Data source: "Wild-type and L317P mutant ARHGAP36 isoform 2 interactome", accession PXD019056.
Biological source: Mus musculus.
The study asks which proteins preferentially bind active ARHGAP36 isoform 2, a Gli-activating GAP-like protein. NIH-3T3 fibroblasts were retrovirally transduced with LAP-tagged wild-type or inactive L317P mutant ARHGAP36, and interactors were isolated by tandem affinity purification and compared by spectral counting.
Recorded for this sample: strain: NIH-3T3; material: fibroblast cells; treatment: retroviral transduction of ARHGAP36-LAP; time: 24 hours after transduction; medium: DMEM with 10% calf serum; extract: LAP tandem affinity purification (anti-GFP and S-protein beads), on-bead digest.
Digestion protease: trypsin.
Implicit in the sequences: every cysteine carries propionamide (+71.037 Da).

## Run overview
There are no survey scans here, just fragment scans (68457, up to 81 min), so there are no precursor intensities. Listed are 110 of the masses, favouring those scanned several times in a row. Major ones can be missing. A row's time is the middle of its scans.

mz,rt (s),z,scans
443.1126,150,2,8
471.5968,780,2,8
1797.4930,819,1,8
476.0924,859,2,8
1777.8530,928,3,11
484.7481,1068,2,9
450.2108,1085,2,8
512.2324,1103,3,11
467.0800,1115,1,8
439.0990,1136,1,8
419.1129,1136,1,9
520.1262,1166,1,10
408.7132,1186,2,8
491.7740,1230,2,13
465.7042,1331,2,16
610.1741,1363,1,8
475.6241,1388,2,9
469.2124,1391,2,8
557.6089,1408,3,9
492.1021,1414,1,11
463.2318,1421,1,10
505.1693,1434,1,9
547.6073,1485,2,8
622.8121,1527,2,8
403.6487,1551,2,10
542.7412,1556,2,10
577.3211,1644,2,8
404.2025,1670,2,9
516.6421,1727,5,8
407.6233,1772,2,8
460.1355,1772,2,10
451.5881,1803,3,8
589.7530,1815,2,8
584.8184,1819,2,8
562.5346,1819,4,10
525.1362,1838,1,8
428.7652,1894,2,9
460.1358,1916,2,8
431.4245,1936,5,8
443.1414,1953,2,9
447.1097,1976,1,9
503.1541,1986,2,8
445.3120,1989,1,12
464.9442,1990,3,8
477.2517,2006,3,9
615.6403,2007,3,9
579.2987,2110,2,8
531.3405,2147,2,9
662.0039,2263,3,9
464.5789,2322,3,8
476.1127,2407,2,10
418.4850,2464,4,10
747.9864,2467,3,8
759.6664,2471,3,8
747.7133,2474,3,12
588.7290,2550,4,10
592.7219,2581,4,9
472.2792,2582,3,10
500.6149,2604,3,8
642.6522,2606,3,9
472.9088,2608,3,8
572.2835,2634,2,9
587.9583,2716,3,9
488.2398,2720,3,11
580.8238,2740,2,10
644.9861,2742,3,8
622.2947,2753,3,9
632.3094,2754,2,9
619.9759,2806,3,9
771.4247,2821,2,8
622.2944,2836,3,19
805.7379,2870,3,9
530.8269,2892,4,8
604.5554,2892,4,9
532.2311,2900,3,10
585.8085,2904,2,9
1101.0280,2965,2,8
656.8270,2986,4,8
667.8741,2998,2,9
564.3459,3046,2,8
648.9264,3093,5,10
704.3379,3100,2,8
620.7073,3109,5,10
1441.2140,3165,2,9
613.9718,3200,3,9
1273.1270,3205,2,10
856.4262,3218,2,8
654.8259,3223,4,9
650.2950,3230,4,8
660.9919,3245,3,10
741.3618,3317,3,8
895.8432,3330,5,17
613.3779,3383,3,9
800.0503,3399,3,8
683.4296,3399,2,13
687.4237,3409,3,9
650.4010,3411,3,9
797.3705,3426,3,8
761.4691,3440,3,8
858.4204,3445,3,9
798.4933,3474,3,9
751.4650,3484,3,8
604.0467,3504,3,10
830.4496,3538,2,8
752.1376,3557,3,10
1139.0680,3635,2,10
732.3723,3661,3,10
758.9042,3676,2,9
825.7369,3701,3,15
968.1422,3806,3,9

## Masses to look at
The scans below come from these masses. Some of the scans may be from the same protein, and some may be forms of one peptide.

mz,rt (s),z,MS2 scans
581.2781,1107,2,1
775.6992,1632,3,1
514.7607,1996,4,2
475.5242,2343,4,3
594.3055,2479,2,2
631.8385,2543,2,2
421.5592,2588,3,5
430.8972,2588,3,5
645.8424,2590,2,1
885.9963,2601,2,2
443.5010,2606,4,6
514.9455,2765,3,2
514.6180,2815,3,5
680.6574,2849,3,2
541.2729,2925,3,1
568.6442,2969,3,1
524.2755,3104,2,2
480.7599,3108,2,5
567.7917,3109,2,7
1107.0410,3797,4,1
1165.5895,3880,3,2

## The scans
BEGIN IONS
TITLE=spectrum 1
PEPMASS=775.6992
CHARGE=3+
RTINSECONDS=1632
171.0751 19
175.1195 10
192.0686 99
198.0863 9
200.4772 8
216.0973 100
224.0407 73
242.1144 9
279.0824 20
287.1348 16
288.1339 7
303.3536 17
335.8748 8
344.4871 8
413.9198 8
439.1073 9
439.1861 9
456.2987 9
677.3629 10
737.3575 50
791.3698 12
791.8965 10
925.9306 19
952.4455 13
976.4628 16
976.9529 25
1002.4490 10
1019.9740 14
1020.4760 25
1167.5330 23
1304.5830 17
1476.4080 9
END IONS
Leading candidate: SGAASTGGGVYLHSQSQPSSQYR 90%
What each peak is: [(175.1195, "y1"), (198.0863, "b3-H2O"), (216.0973, "b3"), (287.1348, "b4"), (737.3575, "y6"), (925.9306, "y17++"), (952.4455, "y8"), (976.4628, "y18++"), (1019.9740, "y19++"), (1020.4760, "y19++ isotope"), (1167.5330, "y10"), (1304.5830, "y11")]

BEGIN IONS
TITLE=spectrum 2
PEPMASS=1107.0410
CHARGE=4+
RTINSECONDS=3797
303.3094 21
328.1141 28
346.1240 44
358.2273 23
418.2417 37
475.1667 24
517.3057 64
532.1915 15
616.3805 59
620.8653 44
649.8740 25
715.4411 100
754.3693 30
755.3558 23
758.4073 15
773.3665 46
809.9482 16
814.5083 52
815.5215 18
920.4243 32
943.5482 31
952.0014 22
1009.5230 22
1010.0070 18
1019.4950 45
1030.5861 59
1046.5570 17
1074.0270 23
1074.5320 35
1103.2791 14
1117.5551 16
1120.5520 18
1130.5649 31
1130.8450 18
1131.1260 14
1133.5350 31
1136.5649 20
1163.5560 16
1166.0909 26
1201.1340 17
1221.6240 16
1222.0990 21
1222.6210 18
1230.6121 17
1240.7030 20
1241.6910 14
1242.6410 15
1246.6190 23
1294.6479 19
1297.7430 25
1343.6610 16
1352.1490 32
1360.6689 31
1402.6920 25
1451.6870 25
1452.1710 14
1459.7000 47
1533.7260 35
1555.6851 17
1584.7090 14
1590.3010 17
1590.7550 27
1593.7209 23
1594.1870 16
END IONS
Leading candidate: [Acetyl]-SSEEGKLFVGGLNFNTDEQALEDHFSSFGPISEVVVVKDR 99%
What each peak is: [(328.1141, "b3-H2O"), (346.1240, "b3"), (358.2273, "y6++"), (418.2417, "y3"), (475.1667, "b4"), (517.3057, "y4"), (532.1915, "b5"), (616.3805, "y5"), (620.8653, "y11++"), (715.4411, "y6"), (754.3693, "b14++"), (755.3558, "b7-H2O"), (773.3665, "b7"), (809.9482, "y15++"), (814.5083, "y7"), (920.4243, "b8"), (943.5482, "y8"), (952.0014, "y17++"), (1009.5230, "y18++"), (1019.4950, "b9"), (1030.5861, "y9"), (1074.0270, "y19++"), (1074.5320, "y19++ isotope"), (1130.5649, "y20++"), (1133.5350, "b11"), (1166.0909, "y21++"), (1221.6240, "y22-NH3++"), (1240.7030, "y11"), (1246.6190, "b12"), (1294.6479, "y23++"), (1297.7430, "y12"), (1343.6610, "b13-NH3"), (1352.1490, "y24++"), (1360.6689, "b13"), (1402.6920, "y25++"), (1459.7000, "y26++"), (1555.6851, "b28-H2O++"), (1584.7090, "b29-NH3++")]

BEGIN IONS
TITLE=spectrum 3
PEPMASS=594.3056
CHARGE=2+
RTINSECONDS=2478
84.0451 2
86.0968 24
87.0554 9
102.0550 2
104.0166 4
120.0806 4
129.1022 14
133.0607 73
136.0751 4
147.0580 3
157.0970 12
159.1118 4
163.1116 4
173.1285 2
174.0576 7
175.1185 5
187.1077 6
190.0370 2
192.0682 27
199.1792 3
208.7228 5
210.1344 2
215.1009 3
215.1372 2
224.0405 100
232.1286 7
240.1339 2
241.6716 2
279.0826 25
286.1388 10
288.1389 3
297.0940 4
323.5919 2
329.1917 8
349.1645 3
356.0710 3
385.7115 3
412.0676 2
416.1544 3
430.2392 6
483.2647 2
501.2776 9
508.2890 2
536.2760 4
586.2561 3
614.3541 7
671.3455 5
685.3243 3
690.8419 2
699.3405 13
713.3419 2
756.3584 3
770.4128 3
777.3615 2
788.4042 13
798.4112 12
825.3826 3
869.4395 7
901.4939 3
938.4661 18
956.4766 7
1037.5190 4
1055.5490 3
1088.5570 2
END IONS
Leading candidate: LGIDHYVASVN 99%
What each peak is: [(86.0968, "Imm-L/I"), (87.0554, "Imm-N"), (133.0607, "y1"), (136.0751, "Imm-Y"), (215.1009, "y2-NH3"), (232.1286, "y2"), (286.1388, "internal-GID"), (416.1544, "internal-DHY"), (536.2760, "b5"), (671.3455, "a6"), (699.3405, "b6"), (770.4128, "a7"), (798.4112, "b7"), (869.4395, "b8"), (938.4661, "b9-H2O"), (956.4766, "b9"), (1037.5190, "b10-H2O"), (1055.5490, "b10")]

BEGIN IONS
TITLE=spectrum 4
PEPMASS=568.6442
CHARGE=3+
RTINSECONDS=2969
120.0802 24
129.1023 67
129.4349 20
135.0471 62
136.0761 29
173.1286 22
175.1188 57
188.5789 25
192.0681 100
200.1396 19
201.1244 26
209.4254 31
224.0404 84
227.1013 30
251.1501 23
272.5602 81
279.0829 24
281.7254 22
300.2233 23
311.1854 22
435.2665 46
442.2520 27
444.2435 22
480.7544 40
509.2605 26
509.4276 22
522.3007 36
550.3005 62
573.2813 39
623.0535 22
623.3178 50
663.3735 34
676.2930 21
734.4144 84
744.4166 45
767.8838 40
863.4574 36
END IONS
Leading candidate: RVWKSSPEALDFIR 99%
What each peak is: [(120.0802, "b2-NH3++"), (175.1188, "y1"), (435.2665, "y3"), (442.2520, "b3"), (480.7544, "y8++"), (550.3005, "y4"), (623.3178, "y11-NH3++"), (663.3735, "y5"), (734.4144, "y6"), (744.4166, "b6"), (863.4574, "y7")]

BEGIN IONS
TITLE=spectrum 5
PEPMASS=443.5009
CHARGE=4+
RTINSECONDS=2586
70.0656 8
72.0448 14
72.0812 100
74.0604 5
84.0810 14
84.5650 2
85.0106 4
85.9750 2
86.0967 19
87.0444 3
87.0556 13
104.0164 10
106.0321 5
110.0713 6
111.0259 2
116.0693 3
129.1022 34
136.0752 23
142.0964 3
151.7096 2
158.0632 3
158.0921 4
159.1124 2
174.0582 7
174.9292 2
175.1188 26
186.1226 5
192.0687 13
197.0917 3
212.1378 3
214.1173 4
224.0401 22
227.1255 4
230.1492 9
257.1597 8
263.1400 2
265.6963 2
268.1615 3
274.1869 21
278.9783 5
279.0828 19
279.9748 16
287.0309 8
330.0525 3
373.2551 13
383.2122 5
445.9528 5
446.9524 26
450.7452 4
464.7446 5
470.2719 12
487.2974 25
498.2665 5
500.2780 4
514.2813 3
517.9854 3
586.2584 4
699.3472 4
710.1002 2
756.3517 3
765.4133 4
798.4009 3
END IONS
Leading candidate: TKLGIDHYVASVNVVR 99%
What each peak is: [(72.0812, "Imm-V"), (74.0604, "a1"), (84.0810, "Imm-K-NH3"), (86.0967, "Imm-L/I"), (87.0556, "Imm-N"), (110.0713, "Imm-H"), (136.0752, "Imm-Y"), (158.0921, "y1-NH3"), (175.1188, "y1"), (186.1226, "internal-VN-CO"), (212.1378, "b2-H2O"), (214.1173, "internal-VN"), (230.1492, "b2"), (257.1597, "y2-NH3"), (263.1400, "internal-YV"), (274.1869, "y2"), (373.2551, "y3"), (383.2122, "b7++"), (464.7446, "b8++"), (470.2719, "y4-NH3"), (487.2974, "y4"), (514.2813, "b9++")]

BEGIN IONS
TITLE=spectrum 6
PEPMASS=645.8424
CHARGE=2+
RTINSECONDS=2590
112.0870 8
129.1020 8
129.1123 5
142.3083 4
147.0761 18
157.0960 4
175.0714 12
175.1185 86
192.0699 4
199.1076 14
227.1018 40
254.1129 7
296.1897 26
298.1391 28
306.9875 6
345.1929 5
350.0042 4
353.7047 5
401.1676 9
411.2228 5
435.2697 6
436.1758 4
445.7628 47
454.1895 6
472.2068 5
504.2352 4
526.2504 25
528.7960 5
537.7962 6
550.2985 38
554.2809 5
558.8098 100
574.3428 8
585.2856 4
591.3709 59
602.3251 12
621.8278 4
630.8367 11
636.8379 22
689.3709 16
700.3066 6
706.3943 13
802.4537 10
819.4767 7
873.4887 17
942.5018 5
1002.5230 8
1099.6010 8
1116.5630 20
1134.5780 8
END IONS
Leading candidate: SSPEALDFIRR 99%
What each peak is: [(112.0870, "Imm-R-NH3"), (129.1123, "Imm-R"), (147.0761, "a2"), (175.0714, "b2"), (175.1185, "y1"), (199.1076, "internal-PE-CO"), (227.1018, "internal-PE"), (254.1129, "b3-H2O"), (298.1391, "internal-PEA"), (345.1929, "y5-NH3++"), (353.7047, "y5++"), (401.1676, "b4"), (411.2228, "internal-PEAL"), (445.7628, "y7++"), (454.1895, "b5-H2O"), (472.2068, "b5"), (526.2504, "internal-PEALD"), (550.2985, "y9-NH3++"), (558.8098, "y9++"), (574.3428, "y4-NH3"), (585.2856, "b6"), (591.3709, "y4"), (602.3251, "y10++"), (636.8379, "p-H2O++"), (689.3709, "y5-NH3"), (700.3066, "b7"), (706.3943, "y5"), (802.4537, "y6-NH3"), (819.4767, "y6"), (873.4887, "y7-NH3"), (1002.5230, "y8-NH3"), (1099.6010, "y9-NH3"), (1116.5630, "b10")]

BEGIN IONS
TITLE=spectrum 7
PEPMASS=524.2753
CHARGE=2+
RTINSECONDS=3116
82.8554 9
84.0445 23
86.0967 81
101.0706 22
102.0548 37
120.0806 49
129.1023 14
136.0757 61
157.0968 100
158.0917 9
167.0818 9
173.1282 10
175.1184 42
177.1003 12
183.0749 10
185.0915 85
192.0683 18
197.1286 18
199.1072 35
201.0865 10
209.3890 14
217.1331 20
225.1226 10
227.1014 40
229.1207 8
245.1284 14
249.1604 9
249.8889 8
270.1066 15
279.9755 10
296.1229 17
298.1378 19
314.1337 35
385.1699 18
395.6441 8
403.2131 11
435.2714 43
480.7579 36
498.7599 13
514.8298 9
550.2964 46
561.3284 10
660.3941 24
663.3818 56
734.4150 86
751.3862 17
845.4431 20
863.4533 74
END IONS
Relative to scan 4, the neutral mass is about 656.37 Da lighter. The peaks in common include that scan's y1, y3, y4, y5, y6, y7 and y8++.
Leading candidate: SPEALDFIR 99%
What each peak is: [(84.0445, "Imm-E-H2O"), (86.0967, "Imm-L/I"), (102.0548, "Imm-E"), (120.0806, "Imm-F"), (157.0968, "a2"), (158.0917, "y1-NH3"), (167.0818, "b2-H2O"), (175.1184, "y1"), (183.0749, "internal-EA-H2O"), (185.0915, "b2"), (199.1072, "internal-PE-CO"), (201.0865, "internal-EA"), (227.1014, "internal-PE"), (296.1229, "b3-H2O"), (298.1378, "internal-PEA"), (314.1337, "b3"), (385.1699, "b4"), (435.2714, "y3"), (480.7579, "y8++"), (550.2964, "y4"), (663.3818, "y5"), (734.4150, "y6"), (845.4431, "y7-H2O"), (863.4533, "y7")]

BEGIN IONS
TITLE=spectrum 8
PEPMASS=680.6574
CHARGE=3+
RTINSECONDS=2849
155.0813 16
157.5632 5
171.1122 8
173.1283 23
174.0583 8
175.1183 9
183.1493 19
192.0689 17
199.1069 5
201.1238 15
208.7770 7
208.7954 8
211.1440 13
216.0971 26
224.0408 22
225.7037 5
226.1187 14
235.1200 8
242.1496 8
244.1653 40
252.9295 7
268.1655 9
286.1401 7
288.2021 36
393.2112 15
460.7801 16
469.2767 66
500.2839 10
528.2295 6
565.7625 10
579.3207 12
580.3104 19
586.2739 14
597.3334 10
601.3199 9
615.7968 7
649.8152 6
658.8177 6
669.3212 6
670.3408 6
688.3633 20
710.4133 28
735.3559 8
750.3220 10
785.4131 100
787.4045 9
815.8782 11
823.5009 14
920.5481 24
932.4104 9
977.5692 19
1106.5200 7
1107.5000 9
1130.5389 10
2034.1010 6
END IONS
Leading candidate: SLPHWNSQSSMPSTPDLR 90%
What each peak is: [(173.1283, "a2"), (175.1183, "y1"), (201.1238, "b2"), (286.1401, "internal-PST"), (288.2021, "y2"), (393.2112, "y7++"), (500.2839, "y4"), (688.3633, "y6"), (735.3559, "b6"), (785.4131, "y7")]
Likely interfering peptide: AKEDKDLDSQVSQEGLGPLLQPQPK (4+, m/z 680.86): y2 244.1653, y4 469.2767, y5 597.3334, y6 710.4133, y7 823.5009, y9 977.5692

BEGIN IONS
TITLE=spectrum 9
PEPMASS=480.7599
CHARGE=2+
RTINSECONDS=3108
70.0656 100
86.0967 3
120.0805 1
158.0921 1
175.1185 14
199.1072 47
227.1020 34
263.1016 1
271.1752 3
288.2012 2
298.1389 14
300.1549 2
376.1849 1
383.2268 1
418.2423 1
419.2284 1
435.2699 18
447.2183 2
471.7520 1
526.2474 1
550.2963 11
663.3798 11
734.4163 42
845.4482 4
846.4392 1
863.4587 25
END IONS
Against scan 7, this peptide measures about 87.03 Da lighter. Recurring here: that scan's y1, y3, y4, y5, y6 and y7. Shifted by that mass: that scan's b3 to 227.1020 (b2 here), b4 to 298.1389 (b3 here).
Leading candidate: PEALDFIR 99%
What each peak is: [(70.0656, "Imm-P"), (86.0967, "Imm-L/I"), (120.0805, "Imm-F"), (158.0921, "y1-NH3"), (175.1185, "y1"), (199.1072, "a2"), (227.1020, "b2"), (263.1016, "internal-DF"), (271.1752, "y2-NH3"), (288.2012, "y2"), (298.1389, "b3"), (300.1549, "internal-ALD"), (376.1849, "internal-LDF"), (418.2423, "y3-NH3"), (435.2699, "y3"), (471.7520, "p-H2O++"), (526.2474, "b5"), (550.2963, "y4"), (663.3798, "y5"), (734.4163, "y6"), (845.4482, "y7-H2O"), (846.4392, "y7-NH3"), (863.4587, "y7")]

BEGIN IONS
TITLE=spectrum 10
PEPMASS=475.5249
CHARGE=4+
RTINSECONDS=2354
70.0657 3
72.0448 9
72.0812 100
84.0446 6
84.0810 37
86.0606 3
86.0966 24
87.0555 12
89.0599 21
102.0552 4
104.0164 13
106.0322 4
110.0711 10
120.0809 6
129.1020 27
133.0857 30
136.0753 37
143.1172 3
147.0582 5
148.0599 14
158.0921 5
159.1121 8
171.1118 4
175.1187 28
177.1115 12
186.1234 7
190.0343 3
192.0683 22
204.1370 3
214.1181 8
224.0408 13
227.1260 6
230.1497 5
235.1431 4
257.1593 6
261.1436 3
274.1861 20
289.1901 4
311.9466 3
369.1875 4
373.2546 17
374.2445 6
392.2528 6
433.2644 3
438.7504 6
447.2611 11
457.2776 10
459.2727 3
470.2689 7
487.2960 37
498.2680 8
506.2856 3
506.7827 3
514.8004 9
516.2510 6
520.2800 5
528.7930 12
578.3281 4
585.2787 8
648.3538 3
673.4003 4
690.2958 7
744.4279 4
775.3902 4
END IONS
Relative to scan 5, this peptide measures about 128.10 Da heavier. Shared peaks include scan 5's y1, y2, y3 and y4. Shifted by that mass, divided by the ion's charge: scan 5's b7++ to 447.2611 (b8++ here), b8++ to 528.7930 (b9++ here), b9++ to 578.3281 (b10++ here).
Leading candidate: KTKLGIDHYVASVNVVR 99%
What each peak is: [(72.0812, "Imm-V"), (84.0810, "Imm-K-NH3"), (86.0966, "Imm-L/I"), (87.0555, "Imm-N"), (110.0711, "Imm-H"), (136.0753, "Imm-Y"), (158.0921, "y1-NH3"), (171.1118, "b3-NH3++"), (175.1187, "y1"), (186.1234, "internal-VN-CO"), (214.1181, "internal-VN"), (230.1497, "b2"), (257.1593, "y2-NH3"), (274.1861, "y2"), (373.2546, "y3"), (438.7504, "b8-NH3++"), (447.2611, "b8++"), (470.2689, "y4-NH3"), (487.2960, "y4"), (520.2800, "b9-NH3++"), (528.7930, "b9++"), (578.3281, "b10++"), (648.3538, "b12-H2O++"), (673.4003, "y6"), (744.4279, "y7")]

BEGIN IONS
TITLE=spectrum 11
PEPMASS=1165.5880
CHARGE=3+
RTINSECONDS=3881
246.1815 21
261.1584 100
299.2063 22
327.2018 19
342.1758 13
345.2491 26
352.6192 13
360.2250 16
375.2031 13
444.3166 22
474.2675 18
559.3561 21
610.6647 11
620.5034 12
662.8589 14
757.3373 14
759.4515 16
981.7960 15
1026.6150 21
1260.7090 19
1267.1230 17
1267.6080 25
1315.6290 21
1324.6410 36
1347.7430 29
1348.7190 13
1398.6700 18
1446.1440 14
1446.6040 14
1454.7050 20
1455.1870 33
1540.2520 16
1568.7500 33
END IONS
Leading candidate: LFVGGLNFNTDEQALEDHFSSFGPISEVVVVK 90%
What each peak is: [(246.1815, "y2"), (261.1584, "b2"), (327.2018, "internal-VGGL"), (342.1758, "internal-GGLN"), (345.2491, "y3"), (360.2250, "b3"), (375.2031, "internal-LNF"), (444.3166, "y4"), (474.2675, "b5"), (759.4515, "y7"), (1026.6150, "y10"), (1260.7090, "y12"), (1267.1230, "y23++"), (1315.6290, "y24-NH3++"), (1347.7430, "y13"), (1454.7050, "y26++")]

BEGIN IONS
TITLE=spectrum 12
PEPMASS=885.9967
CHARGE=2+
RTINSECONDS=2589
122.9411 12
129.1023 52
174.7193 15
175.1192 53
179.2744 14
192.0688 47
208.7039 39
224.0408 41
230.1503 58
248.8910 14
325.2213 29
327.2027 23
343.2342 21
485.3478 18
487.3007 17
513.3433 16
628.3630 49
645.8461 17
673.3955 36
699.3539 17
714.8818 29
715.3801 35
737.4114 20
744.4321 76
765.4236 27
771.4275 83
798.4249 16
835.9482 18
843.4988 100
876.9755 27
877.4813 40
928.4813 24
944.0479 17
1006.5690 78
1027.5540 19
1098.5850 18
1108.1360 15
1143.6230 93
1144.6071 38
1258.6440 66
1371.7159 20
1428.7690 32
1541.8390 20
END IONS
The same neutral mass as scan 5, in a different charge state and at about the same time. The peaks in common include that scan's b2, y1 and y4.
Leading candidate: TKLGIDHYVASVNVVR 99%
What each peak is: [(175.1192, "y1"), (230.1503, "b2"), (325.2213, "b3-H2O"), (343.2342, "b3"), (487.3007, "y4"), (513.3433, "b5"), (628.3630, "b6"), (673.3955, "y6"), (714.8818, "y13++"), (715.3801, "y13++ isotope"), (744.4321, "y7"), (765.4236, "b7"), (771.4275, "y14++"), (843.4988, "y8"), (876.9755, "p-H2O++"), (877.4813, "p-NH3++"), (928.4813, "b8"), (1006.5690, "y9"), (1027.5540, "b9"), (1098.5850, "b10"), (1143.6230, "y10"), (1258.6440, "y11"), (1371.7159, "y12"), (1428.7690, "y13"), (1541.8390, "y14")]

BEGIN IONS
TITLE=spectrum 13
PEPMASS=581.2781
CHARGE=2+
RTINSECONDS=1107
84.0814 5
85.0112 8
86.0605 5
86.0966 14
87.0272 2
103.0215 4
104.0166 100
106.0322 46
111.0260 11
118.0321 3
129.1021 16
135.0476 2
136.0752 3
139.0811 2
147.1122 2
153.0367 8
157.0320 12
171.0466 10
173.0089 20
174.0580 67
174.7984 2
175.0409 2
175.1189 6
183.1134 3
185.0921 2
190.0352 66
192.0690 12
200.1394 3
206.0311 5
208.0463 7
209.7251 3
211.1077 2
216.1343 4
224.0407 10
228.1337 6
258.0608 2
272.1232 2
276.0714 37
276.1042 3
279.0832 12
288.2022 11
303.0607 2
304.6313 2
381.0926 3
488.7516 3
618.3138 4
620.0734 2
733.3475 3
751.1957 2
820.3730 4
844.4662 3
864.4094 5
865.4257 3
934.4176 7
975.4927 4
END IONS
Leading candidate: LNNSDSQDIR 90%
What each peak is: [(86.0966, "Imm-L/I"), (175.1189, "y1"), (200.1394, "a2"), (211.1077, "b2-NH3"), (228.1337, "b2"), (288.2022, "y2"), (618.3138, "y5"), (733.3475, "y6"), (820.3730, "y7"), (934.4176, "y8")]

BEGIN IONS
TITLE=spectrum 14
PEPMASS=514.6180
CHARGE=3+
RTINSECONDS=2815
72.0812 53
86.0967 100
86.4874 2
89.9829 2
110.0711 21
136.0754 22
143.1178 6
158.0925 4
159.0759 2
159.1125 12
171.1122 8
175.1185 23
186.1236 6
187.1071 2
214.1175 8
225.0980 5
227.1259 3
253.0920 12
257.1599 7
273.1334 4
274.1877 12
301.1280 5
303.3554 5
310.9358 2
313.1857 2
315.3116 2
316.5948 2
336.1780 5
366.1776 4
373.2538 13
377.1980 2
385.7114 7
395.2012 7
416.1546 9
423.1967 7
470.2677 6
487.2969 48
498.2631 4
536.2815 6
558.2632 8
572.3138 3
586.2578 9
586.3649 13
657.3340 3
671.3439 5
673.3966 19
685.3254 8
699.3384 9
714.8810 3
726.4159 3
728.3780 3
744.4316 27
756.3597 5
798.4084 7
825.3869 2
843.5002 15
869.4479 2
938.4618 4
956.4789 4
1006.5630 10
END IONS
Relative to scan 5, this peptide measures about 229.14 Da lighter. Shared peaks include that scan's y1, y2, y3 and y4.
Leading candidate: LGIDHYVASVNVVR 99%
What each peak is: [(72.0812, "Imm-V"), (86.0967, "Imm-L/I"), (110.0711, "Imm-H"), (136.0754, "Imm-Y"), (143.1178, "a2"), (158.0925, "y1-NH3"), (159.0759, "internal-AS"), (159.1125, "internal-SV-CO"), (171.1122, "b2"), (175.1185, "y1"), (186.1236, "internal-VN-CO"), (187.1071, "internal-SV"), (214.1175, "internal-VN"), (225.0980, "internal-DH-CO"), (253.0920, "internal-DH"), (257.1599, "y2-NH3"), (273.1334, "internal-HY-CO"), (274.1877, "y2"), (301.1280, "internal-HY"), (313.1857, "internal-VNV"), (366.1776, "internal-IDH"), (373.2538, "y3"), (416.1546, "internal-DHY"), (423.1967, "internal-GIDH"), (470.2677, "y4-NH3"), (487.2969, "y4"), (536.2815, "b5"), (572.3138, "y10++"), (586.3649, "y5"), (671.3439, "a6"), (673.3966, "y6"), (699.3384, "b6"), (714.8810, "y13++"), (726.4159, "y7-H2O"), (744.4316, "y7"), (798.4084, "b7"), (843.5002, "y8"), (869.4479, "b8"), (938.4618, "b9-H2O"), (956.4789, "b9"), (1006.5630, "y9")]

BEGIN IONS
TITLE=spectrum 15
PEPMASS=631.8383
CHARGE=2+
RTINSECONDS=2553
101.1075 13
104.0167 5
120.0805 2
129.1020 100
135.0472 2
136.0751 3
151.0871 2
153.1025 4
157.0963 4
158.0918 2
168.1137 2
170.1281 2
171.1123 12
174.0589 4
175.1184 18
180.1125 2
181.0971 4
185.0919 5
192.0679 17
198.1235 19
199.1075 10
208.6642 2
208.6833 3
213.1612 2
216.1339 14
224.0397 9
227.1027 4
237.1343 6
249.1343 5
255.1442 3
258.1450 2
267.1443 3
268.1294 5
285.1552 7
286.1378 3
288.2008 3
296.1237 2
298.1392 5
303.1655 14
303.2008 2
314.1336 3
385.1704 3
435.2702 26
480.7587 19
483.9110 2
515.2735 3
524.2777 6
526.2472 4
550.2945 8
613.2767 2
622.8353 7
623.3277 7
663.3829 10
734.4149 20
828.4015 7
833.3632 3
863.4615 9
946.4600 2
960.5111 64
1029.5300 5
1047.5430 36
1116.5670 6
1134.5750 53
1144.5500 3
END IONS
Relative to scan 7, the neutral mass is about 215.13 Da heavier. The peaks in common include scan 7's y1, y3, y4, y5, y6, y7 and y8++.
Leading candidate: KSSPEALDFIR 99%
What each peak is: [(101.1075, "a1"), (120.0805, "Imm-F"), (157.0963, "internal-SP-CO"), (158.0918, "y1-NH3"), (175.1184, "y1"), (185.0919, "internal-SP"), (198.1235, "b2-H2O"), (199.1075, "b2-NH3"), (216.1339, "b2"), (227.1027, "internal-PE"), (285.1552, "b3-H2O"), (286.1378, "b3-NH3"), (288.2008, "y2"), (296.1237, "internal-SPE-H2O"), (298.1392, "internal-PEA"), (303.1655, "b3"), (314.1336, "internal-SPE"), (385.1704, "internal-SPEA"), (435.2702, "y3"), (480.7587, "y8++"), (515.2735, "y9-H2O++"), (524.2777, "y9++"), (526.2472, "internal-PEALD"), (550.2945, "y4"), (622.8353, "p-H2O++"), (623.3277, "p-NH3++"), (663.3829, "y5"), (734.4149, "y6"), (828.4015, "b8"), (863.4615, "y7"), (960.5111, "y8"), (1029.5300, "y9-H2O"), (1047.5430, "y9"), (1116.5670, "y10-H2O"), (1134.5750, "y10")]

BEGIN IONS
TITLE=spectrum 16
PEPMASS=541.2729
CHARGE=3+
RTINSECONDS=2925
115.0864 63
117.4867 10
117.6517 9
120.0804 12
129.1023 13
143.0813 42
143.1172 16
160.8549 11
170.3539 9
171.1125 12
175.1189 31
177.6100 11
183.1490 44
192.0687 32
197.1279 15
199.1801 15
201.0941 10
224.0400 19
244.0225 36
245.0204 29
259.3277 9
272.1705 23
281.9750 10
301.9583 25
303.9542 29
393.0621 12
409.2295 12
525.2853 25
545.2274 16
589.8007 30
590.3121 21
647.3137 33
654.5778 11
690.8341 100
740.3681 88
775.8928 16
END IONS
Leading candidate: AAVSDELRQWYQR 99%
What each peak is: [(115.0864, "a2"), (143.0813, "b2"), (143.1172, "internal-AV-CO"), (171.1125, "internal-AV"), (175.1189, "y1"), (525.2853, "y7++"), (589.8007, "y8++"), (647.3137, "y9++"), (690.8341, "y10++"), (740.3681, "y11++"), (775.8928, "y12++")]

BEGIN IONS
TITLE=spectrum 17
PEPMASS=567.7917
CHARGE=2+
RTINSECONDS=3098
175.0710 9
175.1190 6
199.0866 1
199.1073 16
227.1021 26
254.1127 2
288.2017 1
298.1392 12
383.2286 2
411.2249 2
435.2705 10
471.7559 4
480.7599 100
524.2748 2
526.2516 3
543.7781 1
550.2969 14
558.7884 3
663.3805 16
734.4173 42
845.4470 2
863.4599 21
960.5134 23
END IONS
Against scan 7, the neutral mass is about 87.03 Da heavier. Recurring here: scan 7's y1, y3, y4, y5, y6, y7 and y8++.
Leading candidate: SSPEALDFIR 99%
What each peak is: [(175.0710, "b2"), (175.1190, "y1"), (199.1073, "internal-PE-CO"), (227.1021, "internal-PE"), (254.1127, "b3-H2O"), (288.2017, "y2"), (298.1392, "internal-PEA"), (411.2249, "internal-PEAL"), (435.2705, "y3"), (471.7559, "y8-H2O++"), (480.7599, "y8++"), (524.2748, "y9++"), (526.2516, "internal-PEALD"), (550.2969, "y4"), (558.7884, "p-H2O++"), (663.3805, "y5"), (734.4173, "y6"), (845.4470, "y7-H2O"), (863.4599, "y7"), (960.5134, "y8")]

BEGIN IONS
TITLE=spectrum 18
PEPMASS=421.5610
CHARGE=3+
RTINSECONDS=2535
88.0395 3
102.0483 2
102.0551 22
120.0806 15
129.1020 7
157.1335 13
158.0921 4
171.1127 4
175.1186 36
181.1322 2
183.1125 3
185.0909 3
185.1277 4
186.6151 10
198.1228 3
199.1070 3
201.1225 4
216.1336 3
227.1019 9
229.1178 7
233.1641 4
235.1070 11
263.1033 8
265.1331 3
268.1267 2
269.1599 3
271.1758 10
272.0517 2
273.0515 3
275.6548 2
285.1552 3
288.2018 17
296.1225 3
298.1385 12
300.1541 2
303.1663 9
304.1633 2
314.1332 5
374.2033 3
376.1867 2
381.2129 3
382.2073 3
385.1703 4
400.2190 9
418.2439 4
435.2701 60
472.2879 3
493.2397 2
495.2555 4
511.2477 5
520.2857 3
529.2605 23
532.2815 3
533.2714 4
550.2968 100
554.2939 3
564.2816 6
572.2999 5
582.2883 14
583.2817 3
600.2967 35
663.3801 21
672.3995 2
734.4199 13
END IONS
Same neutral mass as scan 15, in a different charge state and at about the same time. The peaks in common include that scan's b2, b3, y1, y2, y3, y4, y5 and y6.
Leading candidate: KSSPEALDFIR 99%
What each peak is: [(88.0395, "Imm-D"), (102.0551, "Imm-E"), (120.0806, "Imm-F"), (157.1335, "internal-AL-CO"), (158.0921, "y1-NH3"), (175.1186, "y1"), (185.0909, "internal-SP"), (185.1277, "internal-AL"), (198.1228, "b2-H2O"), (199.1070, "b2-NH3"), (201.1225, "internal-LD-CO"), (216.1336, "b2"), (227.1019, "internal-PE"), (229.1178, "internal-LD"), (235.1070, "internal-DF-CO"), (263.1033, "internal-DF"), (265.1331, "b5++"), (271.1758, "y2-NH3"), (275.6548, "y4++"), (285.1552, "b3-H2O"), (288.2018, "y2"), (296.1225, "internal-SPE-H2O"), (298.1385, "internal-PEA"), (300.1541, "internal-ALD"), (303.1663, "b3"), (314.1332, "internal-SPE"), (376.1867, "internal-LDF"), (382.2073, "b4-H2O"), (385.1703, "internal-SPEA"), (400.2190, "b4"), (418.2439, "y3-NH3"), (435.2701, "y3"), (511.2477, "b5-H2O"), (529.2605, "b5"), (532.2815, "y4-H2O"), (533.2714, "y4-NH3"), (550.2968, "y4"), (572.2999, "a6"), (582.2883, "b6-H2O"), (600.2967, "b6"), (663.3801, "y5"), (734.4199, "y6")]

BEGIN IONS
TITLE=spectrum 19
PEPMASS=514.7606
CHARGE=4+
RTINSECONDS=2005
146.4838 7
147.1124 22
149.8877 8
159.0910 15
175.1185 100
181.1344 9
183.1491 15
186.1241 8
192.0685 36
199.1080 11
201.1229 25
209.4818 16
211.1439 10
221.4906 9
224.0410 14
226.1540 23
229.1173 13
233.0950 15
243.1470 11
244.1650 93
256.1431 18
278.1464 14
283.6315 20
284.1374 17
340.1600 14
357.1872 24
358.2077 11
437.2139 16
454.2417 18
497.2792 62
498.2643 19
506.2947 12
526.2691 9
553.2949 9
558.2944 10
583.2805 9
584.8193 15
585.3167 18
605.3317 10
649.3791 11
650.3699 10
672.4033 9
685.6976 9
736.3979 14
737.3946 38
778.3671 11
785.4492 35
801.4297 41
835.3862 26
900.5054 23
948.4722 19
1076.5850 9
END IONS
Leading candidate: KNNPEPWNKLGPNEQYK 99%
What each peak is: [(147.1124, "y1"), (159.0910, "Imm-W"), (243.1470, "b2"), (283.6315, "b5-NH3++"), (284.1374, "y4++"), (340.1600, "b3-NH3"), (357.1872, "b3"), (437.2139, "b4-NH3"), (454.2417, "b4"), (583.2805, "b5"), (778.3671, "y6"), (835.3862, "y7"), (948.4722, "y8"), (1076.5850, "y9")]

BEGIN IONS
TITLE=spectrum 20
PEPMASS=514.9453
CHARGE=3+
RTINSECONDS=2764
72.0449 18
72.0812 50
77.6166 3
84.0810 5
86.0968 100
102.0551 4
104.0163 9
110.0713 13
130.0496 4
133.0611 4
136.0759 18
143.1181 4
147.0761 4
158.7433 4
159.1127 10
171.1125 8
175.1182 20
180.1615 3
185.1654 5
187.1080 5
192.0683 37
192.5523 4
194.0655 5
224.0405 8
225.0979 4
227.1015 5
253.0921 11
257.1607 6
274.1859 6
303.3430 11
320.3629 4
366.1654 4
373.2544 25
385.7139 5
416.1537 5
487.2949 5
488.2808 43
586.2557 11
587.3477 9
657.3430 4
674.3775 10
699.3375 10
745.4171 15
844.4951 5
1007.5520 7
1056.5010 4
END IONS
Compared with scan 14, this peptide measures about 0.98 Da heavier. The peaks in common include that scan's b2, b6, y1, y2 and y3. Shifted by that mass: scan 14's y4 to 488.2808, y5 to 587.3477, y6 to 674.3775, y7 to 745.4171, y9 to 1007.5520.
Leading candidate: LGIDHYVASVN[Deamidated]VVR 99%
What each peak is: [(72.0812, "Imm-V"), (86.0968, "Imm-L/I"), (110.0713, "Imm-H"), (136.0759, "Imm-Y"), (143.1181, "a2"), (159.1127, "internal-SV-CO"), (171.1125, "b2"), (175.1182, "y1"), (187.1080, "internal-SV"), (225.0979, "internal-DH-CO"), (253.0921, "internal-DH"), (257.1607, "y2-NH3"), (274.1859, "y2"), (373.2544, "y3"), (416.1537, "internal-DHY"), (488.2808, "y4"), (587.3477, "y5"), (674.3775, "y6"), (699.3375, "b6"), (745.4171, "y7"), (1007.5520, "y9")]

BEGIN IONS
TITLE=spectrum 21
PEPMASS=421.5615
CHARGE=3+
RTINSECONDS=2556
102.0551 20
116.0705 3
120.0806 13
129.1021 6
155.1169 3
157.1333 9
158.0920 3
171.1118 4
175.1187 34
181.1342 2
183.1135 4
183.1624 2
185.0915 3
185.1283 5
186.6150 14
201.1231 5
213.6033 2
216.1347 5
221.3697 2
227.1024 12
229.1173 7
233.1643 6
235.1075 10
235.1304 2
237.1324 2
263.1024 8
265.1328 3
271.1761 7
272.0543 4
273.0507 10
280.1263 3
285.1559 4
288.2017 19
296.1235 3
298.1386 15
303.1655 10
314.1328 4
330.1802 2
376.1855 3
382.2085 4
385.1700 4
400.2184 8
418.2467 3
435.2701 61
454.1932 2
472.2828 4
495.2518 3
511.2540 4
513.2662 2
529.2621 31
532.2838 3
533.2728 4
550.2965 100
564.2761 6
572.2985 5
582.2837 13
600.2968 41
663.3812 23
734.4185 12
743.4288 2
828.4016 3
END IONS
Same neutral mass as scan 15, at another charge and at about the same time. The peaks in common include that scan's b3, b8, y1, y2, y3, y4, y5 and y6.
Leading candidate: KSSPEALDFIR 99%
What each peak is: [(102.0551, "Imm-E"), (120.0806, "Imm-F"), (157.1333, "internal-AL-CO"), (158.0920, "y1-NH3"), (175.1187, "y1"), (185.0915, "internal-SP"), (185.1283, "internal-AL"), (201.1231, "internal-LD-CO"), (216.1347, "b2"), (227.1024, "internal-PE"), (229.1173, "internal-LD"), (235.1075, "internal-DF-CO"), (263.1024, "internal-DF"), (265.1328, "b5++"), (271.1761, "y2-NH3"), (280.1263, "internal-PEA-H2O"), (285.1559, "b3-H2O"), (288.2017, "y2"), (296.1235, "internal-SPE-H2O"), (298.1386, "internal-PEA"), (303.1655, "b3"), (314.1328, "internal-SPE"), (376.1855, "internal-LDF"), (382.2085, "b4-H2O"), (385.1700, "internal-SPEA"), (400.2184, "b4"), (418.2467, "y3-NH3"), (435.2701, "y3"), (511.2540, "b5-H2O"), (529.2621, "b5"), (532.2838, "y4-H2O"), (533.2728, "y4-NH3"), (550.2965, "y4"), (572.2985, "a6"), (582.2837, "b6-H2O"), (600.2968, "b6"), (663.3812, "y5"), (734.4185, "y6"), (828.4016, "b8")]

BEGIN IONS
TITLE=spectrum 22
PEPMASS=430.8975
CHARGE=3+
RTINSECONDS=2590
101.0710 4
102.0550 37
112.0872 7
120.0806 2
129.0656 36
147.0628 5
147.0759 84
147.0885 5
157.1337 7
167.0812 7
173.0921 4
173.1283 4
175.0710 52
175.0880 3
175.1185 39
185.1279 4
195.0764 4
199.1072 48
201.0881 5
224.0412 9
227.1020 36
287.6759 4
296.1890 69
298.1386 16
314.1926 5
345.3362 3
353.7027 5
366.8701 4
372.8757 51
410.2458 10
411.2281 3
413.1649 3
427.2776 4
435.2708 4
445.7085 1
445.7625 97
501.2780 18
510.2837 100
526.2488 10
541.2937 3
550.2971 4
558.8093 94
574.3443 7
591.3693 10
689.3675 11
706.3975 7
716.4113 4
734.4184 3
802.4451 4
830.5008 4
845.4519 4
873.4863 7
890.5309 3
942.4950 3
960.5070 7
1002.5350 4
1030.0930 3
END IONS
Same neutral mass as scan 6, at another charge and at about the same time. The peaks in common include that scan's b2, y1, y4, y5, y5++, y7++ and y9++.
Leading candidate: SSPEALDFIRR 99%
What each peak is: [(102.0550, "Imm-E"), (112.0872, "Imm-R-NH3"), (120.0806, "Imm-F"), (147.0759, "a2"), (157.1337, "internal-AL-CO"), (173.0921, "internal-EA-CO"), (175.0710, "b2"), (175.1185, "y1"), (185.1279, "internal-AL"), (199.1072, "internal-PE-CO"), (201.0881, "internal-EA"), (227.1020, "internal-PE"), (287.6759, "y4-NH3++"), (296.1890, "y4++"), (298.1386, "internal-PEA"), (314.1926, "y2-NH3"), (353.7027, "y5++"), (372.8757, "y9+++"), (410.2458, "y6++"), (427.2776, "y3-NH3"), (445.7625, "y7++"), (501.2780, "y8-H2O++"), (510.2837, "y8++"), (526.2488, "internal-PEALD"), (550.2971, "y9-NH3++"), (558.8093, "y9++"), (574.3443, "y4-NH3"), (591.3693, "y4"), (689.3675, "y5-NH3"), (706.3975, "y5"), (873.4863, "y7-NH3"), (1002.5350, "y8-NH3")]

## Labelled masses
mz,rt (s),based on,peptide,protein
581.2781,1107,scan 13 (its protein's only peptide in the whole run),LNNSDSQDIR,Trafd1 (rests on one peptide)
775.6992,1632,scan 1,SGAASTGGGVYLHSQSQPSSQYR,Frmd4a
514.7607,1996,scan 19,KNNPEPWNKLGPNEQYK,Ndufa4
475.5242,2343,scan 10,KTKLGIDHYVASVNVVR,Arhgap36
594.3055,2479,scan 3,LGIDHYVASVN,Arhgap36
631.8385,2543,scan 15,KSSPEALDFIR,Arhgap36
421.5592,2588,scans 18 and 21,KSSPEALDFIR,Arhgap36
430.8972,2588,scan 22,SSPEALDFIRR,Arhgap36
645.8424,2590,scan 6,SSPEALDFIRR,Arhgap36
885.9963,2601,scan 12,TKLGIDHYVASVNVVR,Arhgap36
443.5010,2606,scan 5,TKLGIDHYVASVNVVR,Arhgap36
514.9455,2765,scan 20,LGIDHYVASVN[Deamidated]VVR,Arhgap36
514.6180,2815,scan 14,LGIDHYVASVNVVR,Arhgap36
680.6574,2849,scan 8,SLPHWNSQSSMPSTPDLR,Frmd4a
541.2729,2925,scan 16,AAVSDELRQWYQR,Frmd4a
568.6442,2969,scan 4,RVWKSSPEALDFIR,Arhgap36
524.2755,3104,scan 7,SPEALDFIR,Arhgap36
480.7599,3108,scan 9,PEALDFIR,Arhgap36
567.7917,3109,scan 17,SSPEALDFIR,Arhgap36
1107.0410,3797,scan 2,[Acetyl]-SSEEGKLFVGGLNFNTDEQALEDHFSSFGPISEVVVVKDR,Rbm3
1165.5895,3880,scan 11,LFVGGLNFNTDEQALEDHFSSFGPISEVVVVK,Rbm3

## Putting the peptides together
- Scans 1, 8 and 16: 3 peptides of FERM domain-containing protein 4A (Frmd4a, Q8BIE6). These scans cover residues 646-663, 793-815 and 903-915 of its 1020 residues.
- Scans 2 and 11: 2 peptides of RNA-binding protein 3 (Rbm3, O89086). These scans cover residues 2-41 of its 153 residues.
- Scans 3, 4, 5, 6, 7, 9, 10, 12, 14, 15, 17, 18, 20, 21 and 22: 10 peptides of Rho GTPase-activating protein 36 (Arhgap36, B1AUC7). These scans cover residues 388-404 and 427-441 of its 590 residues.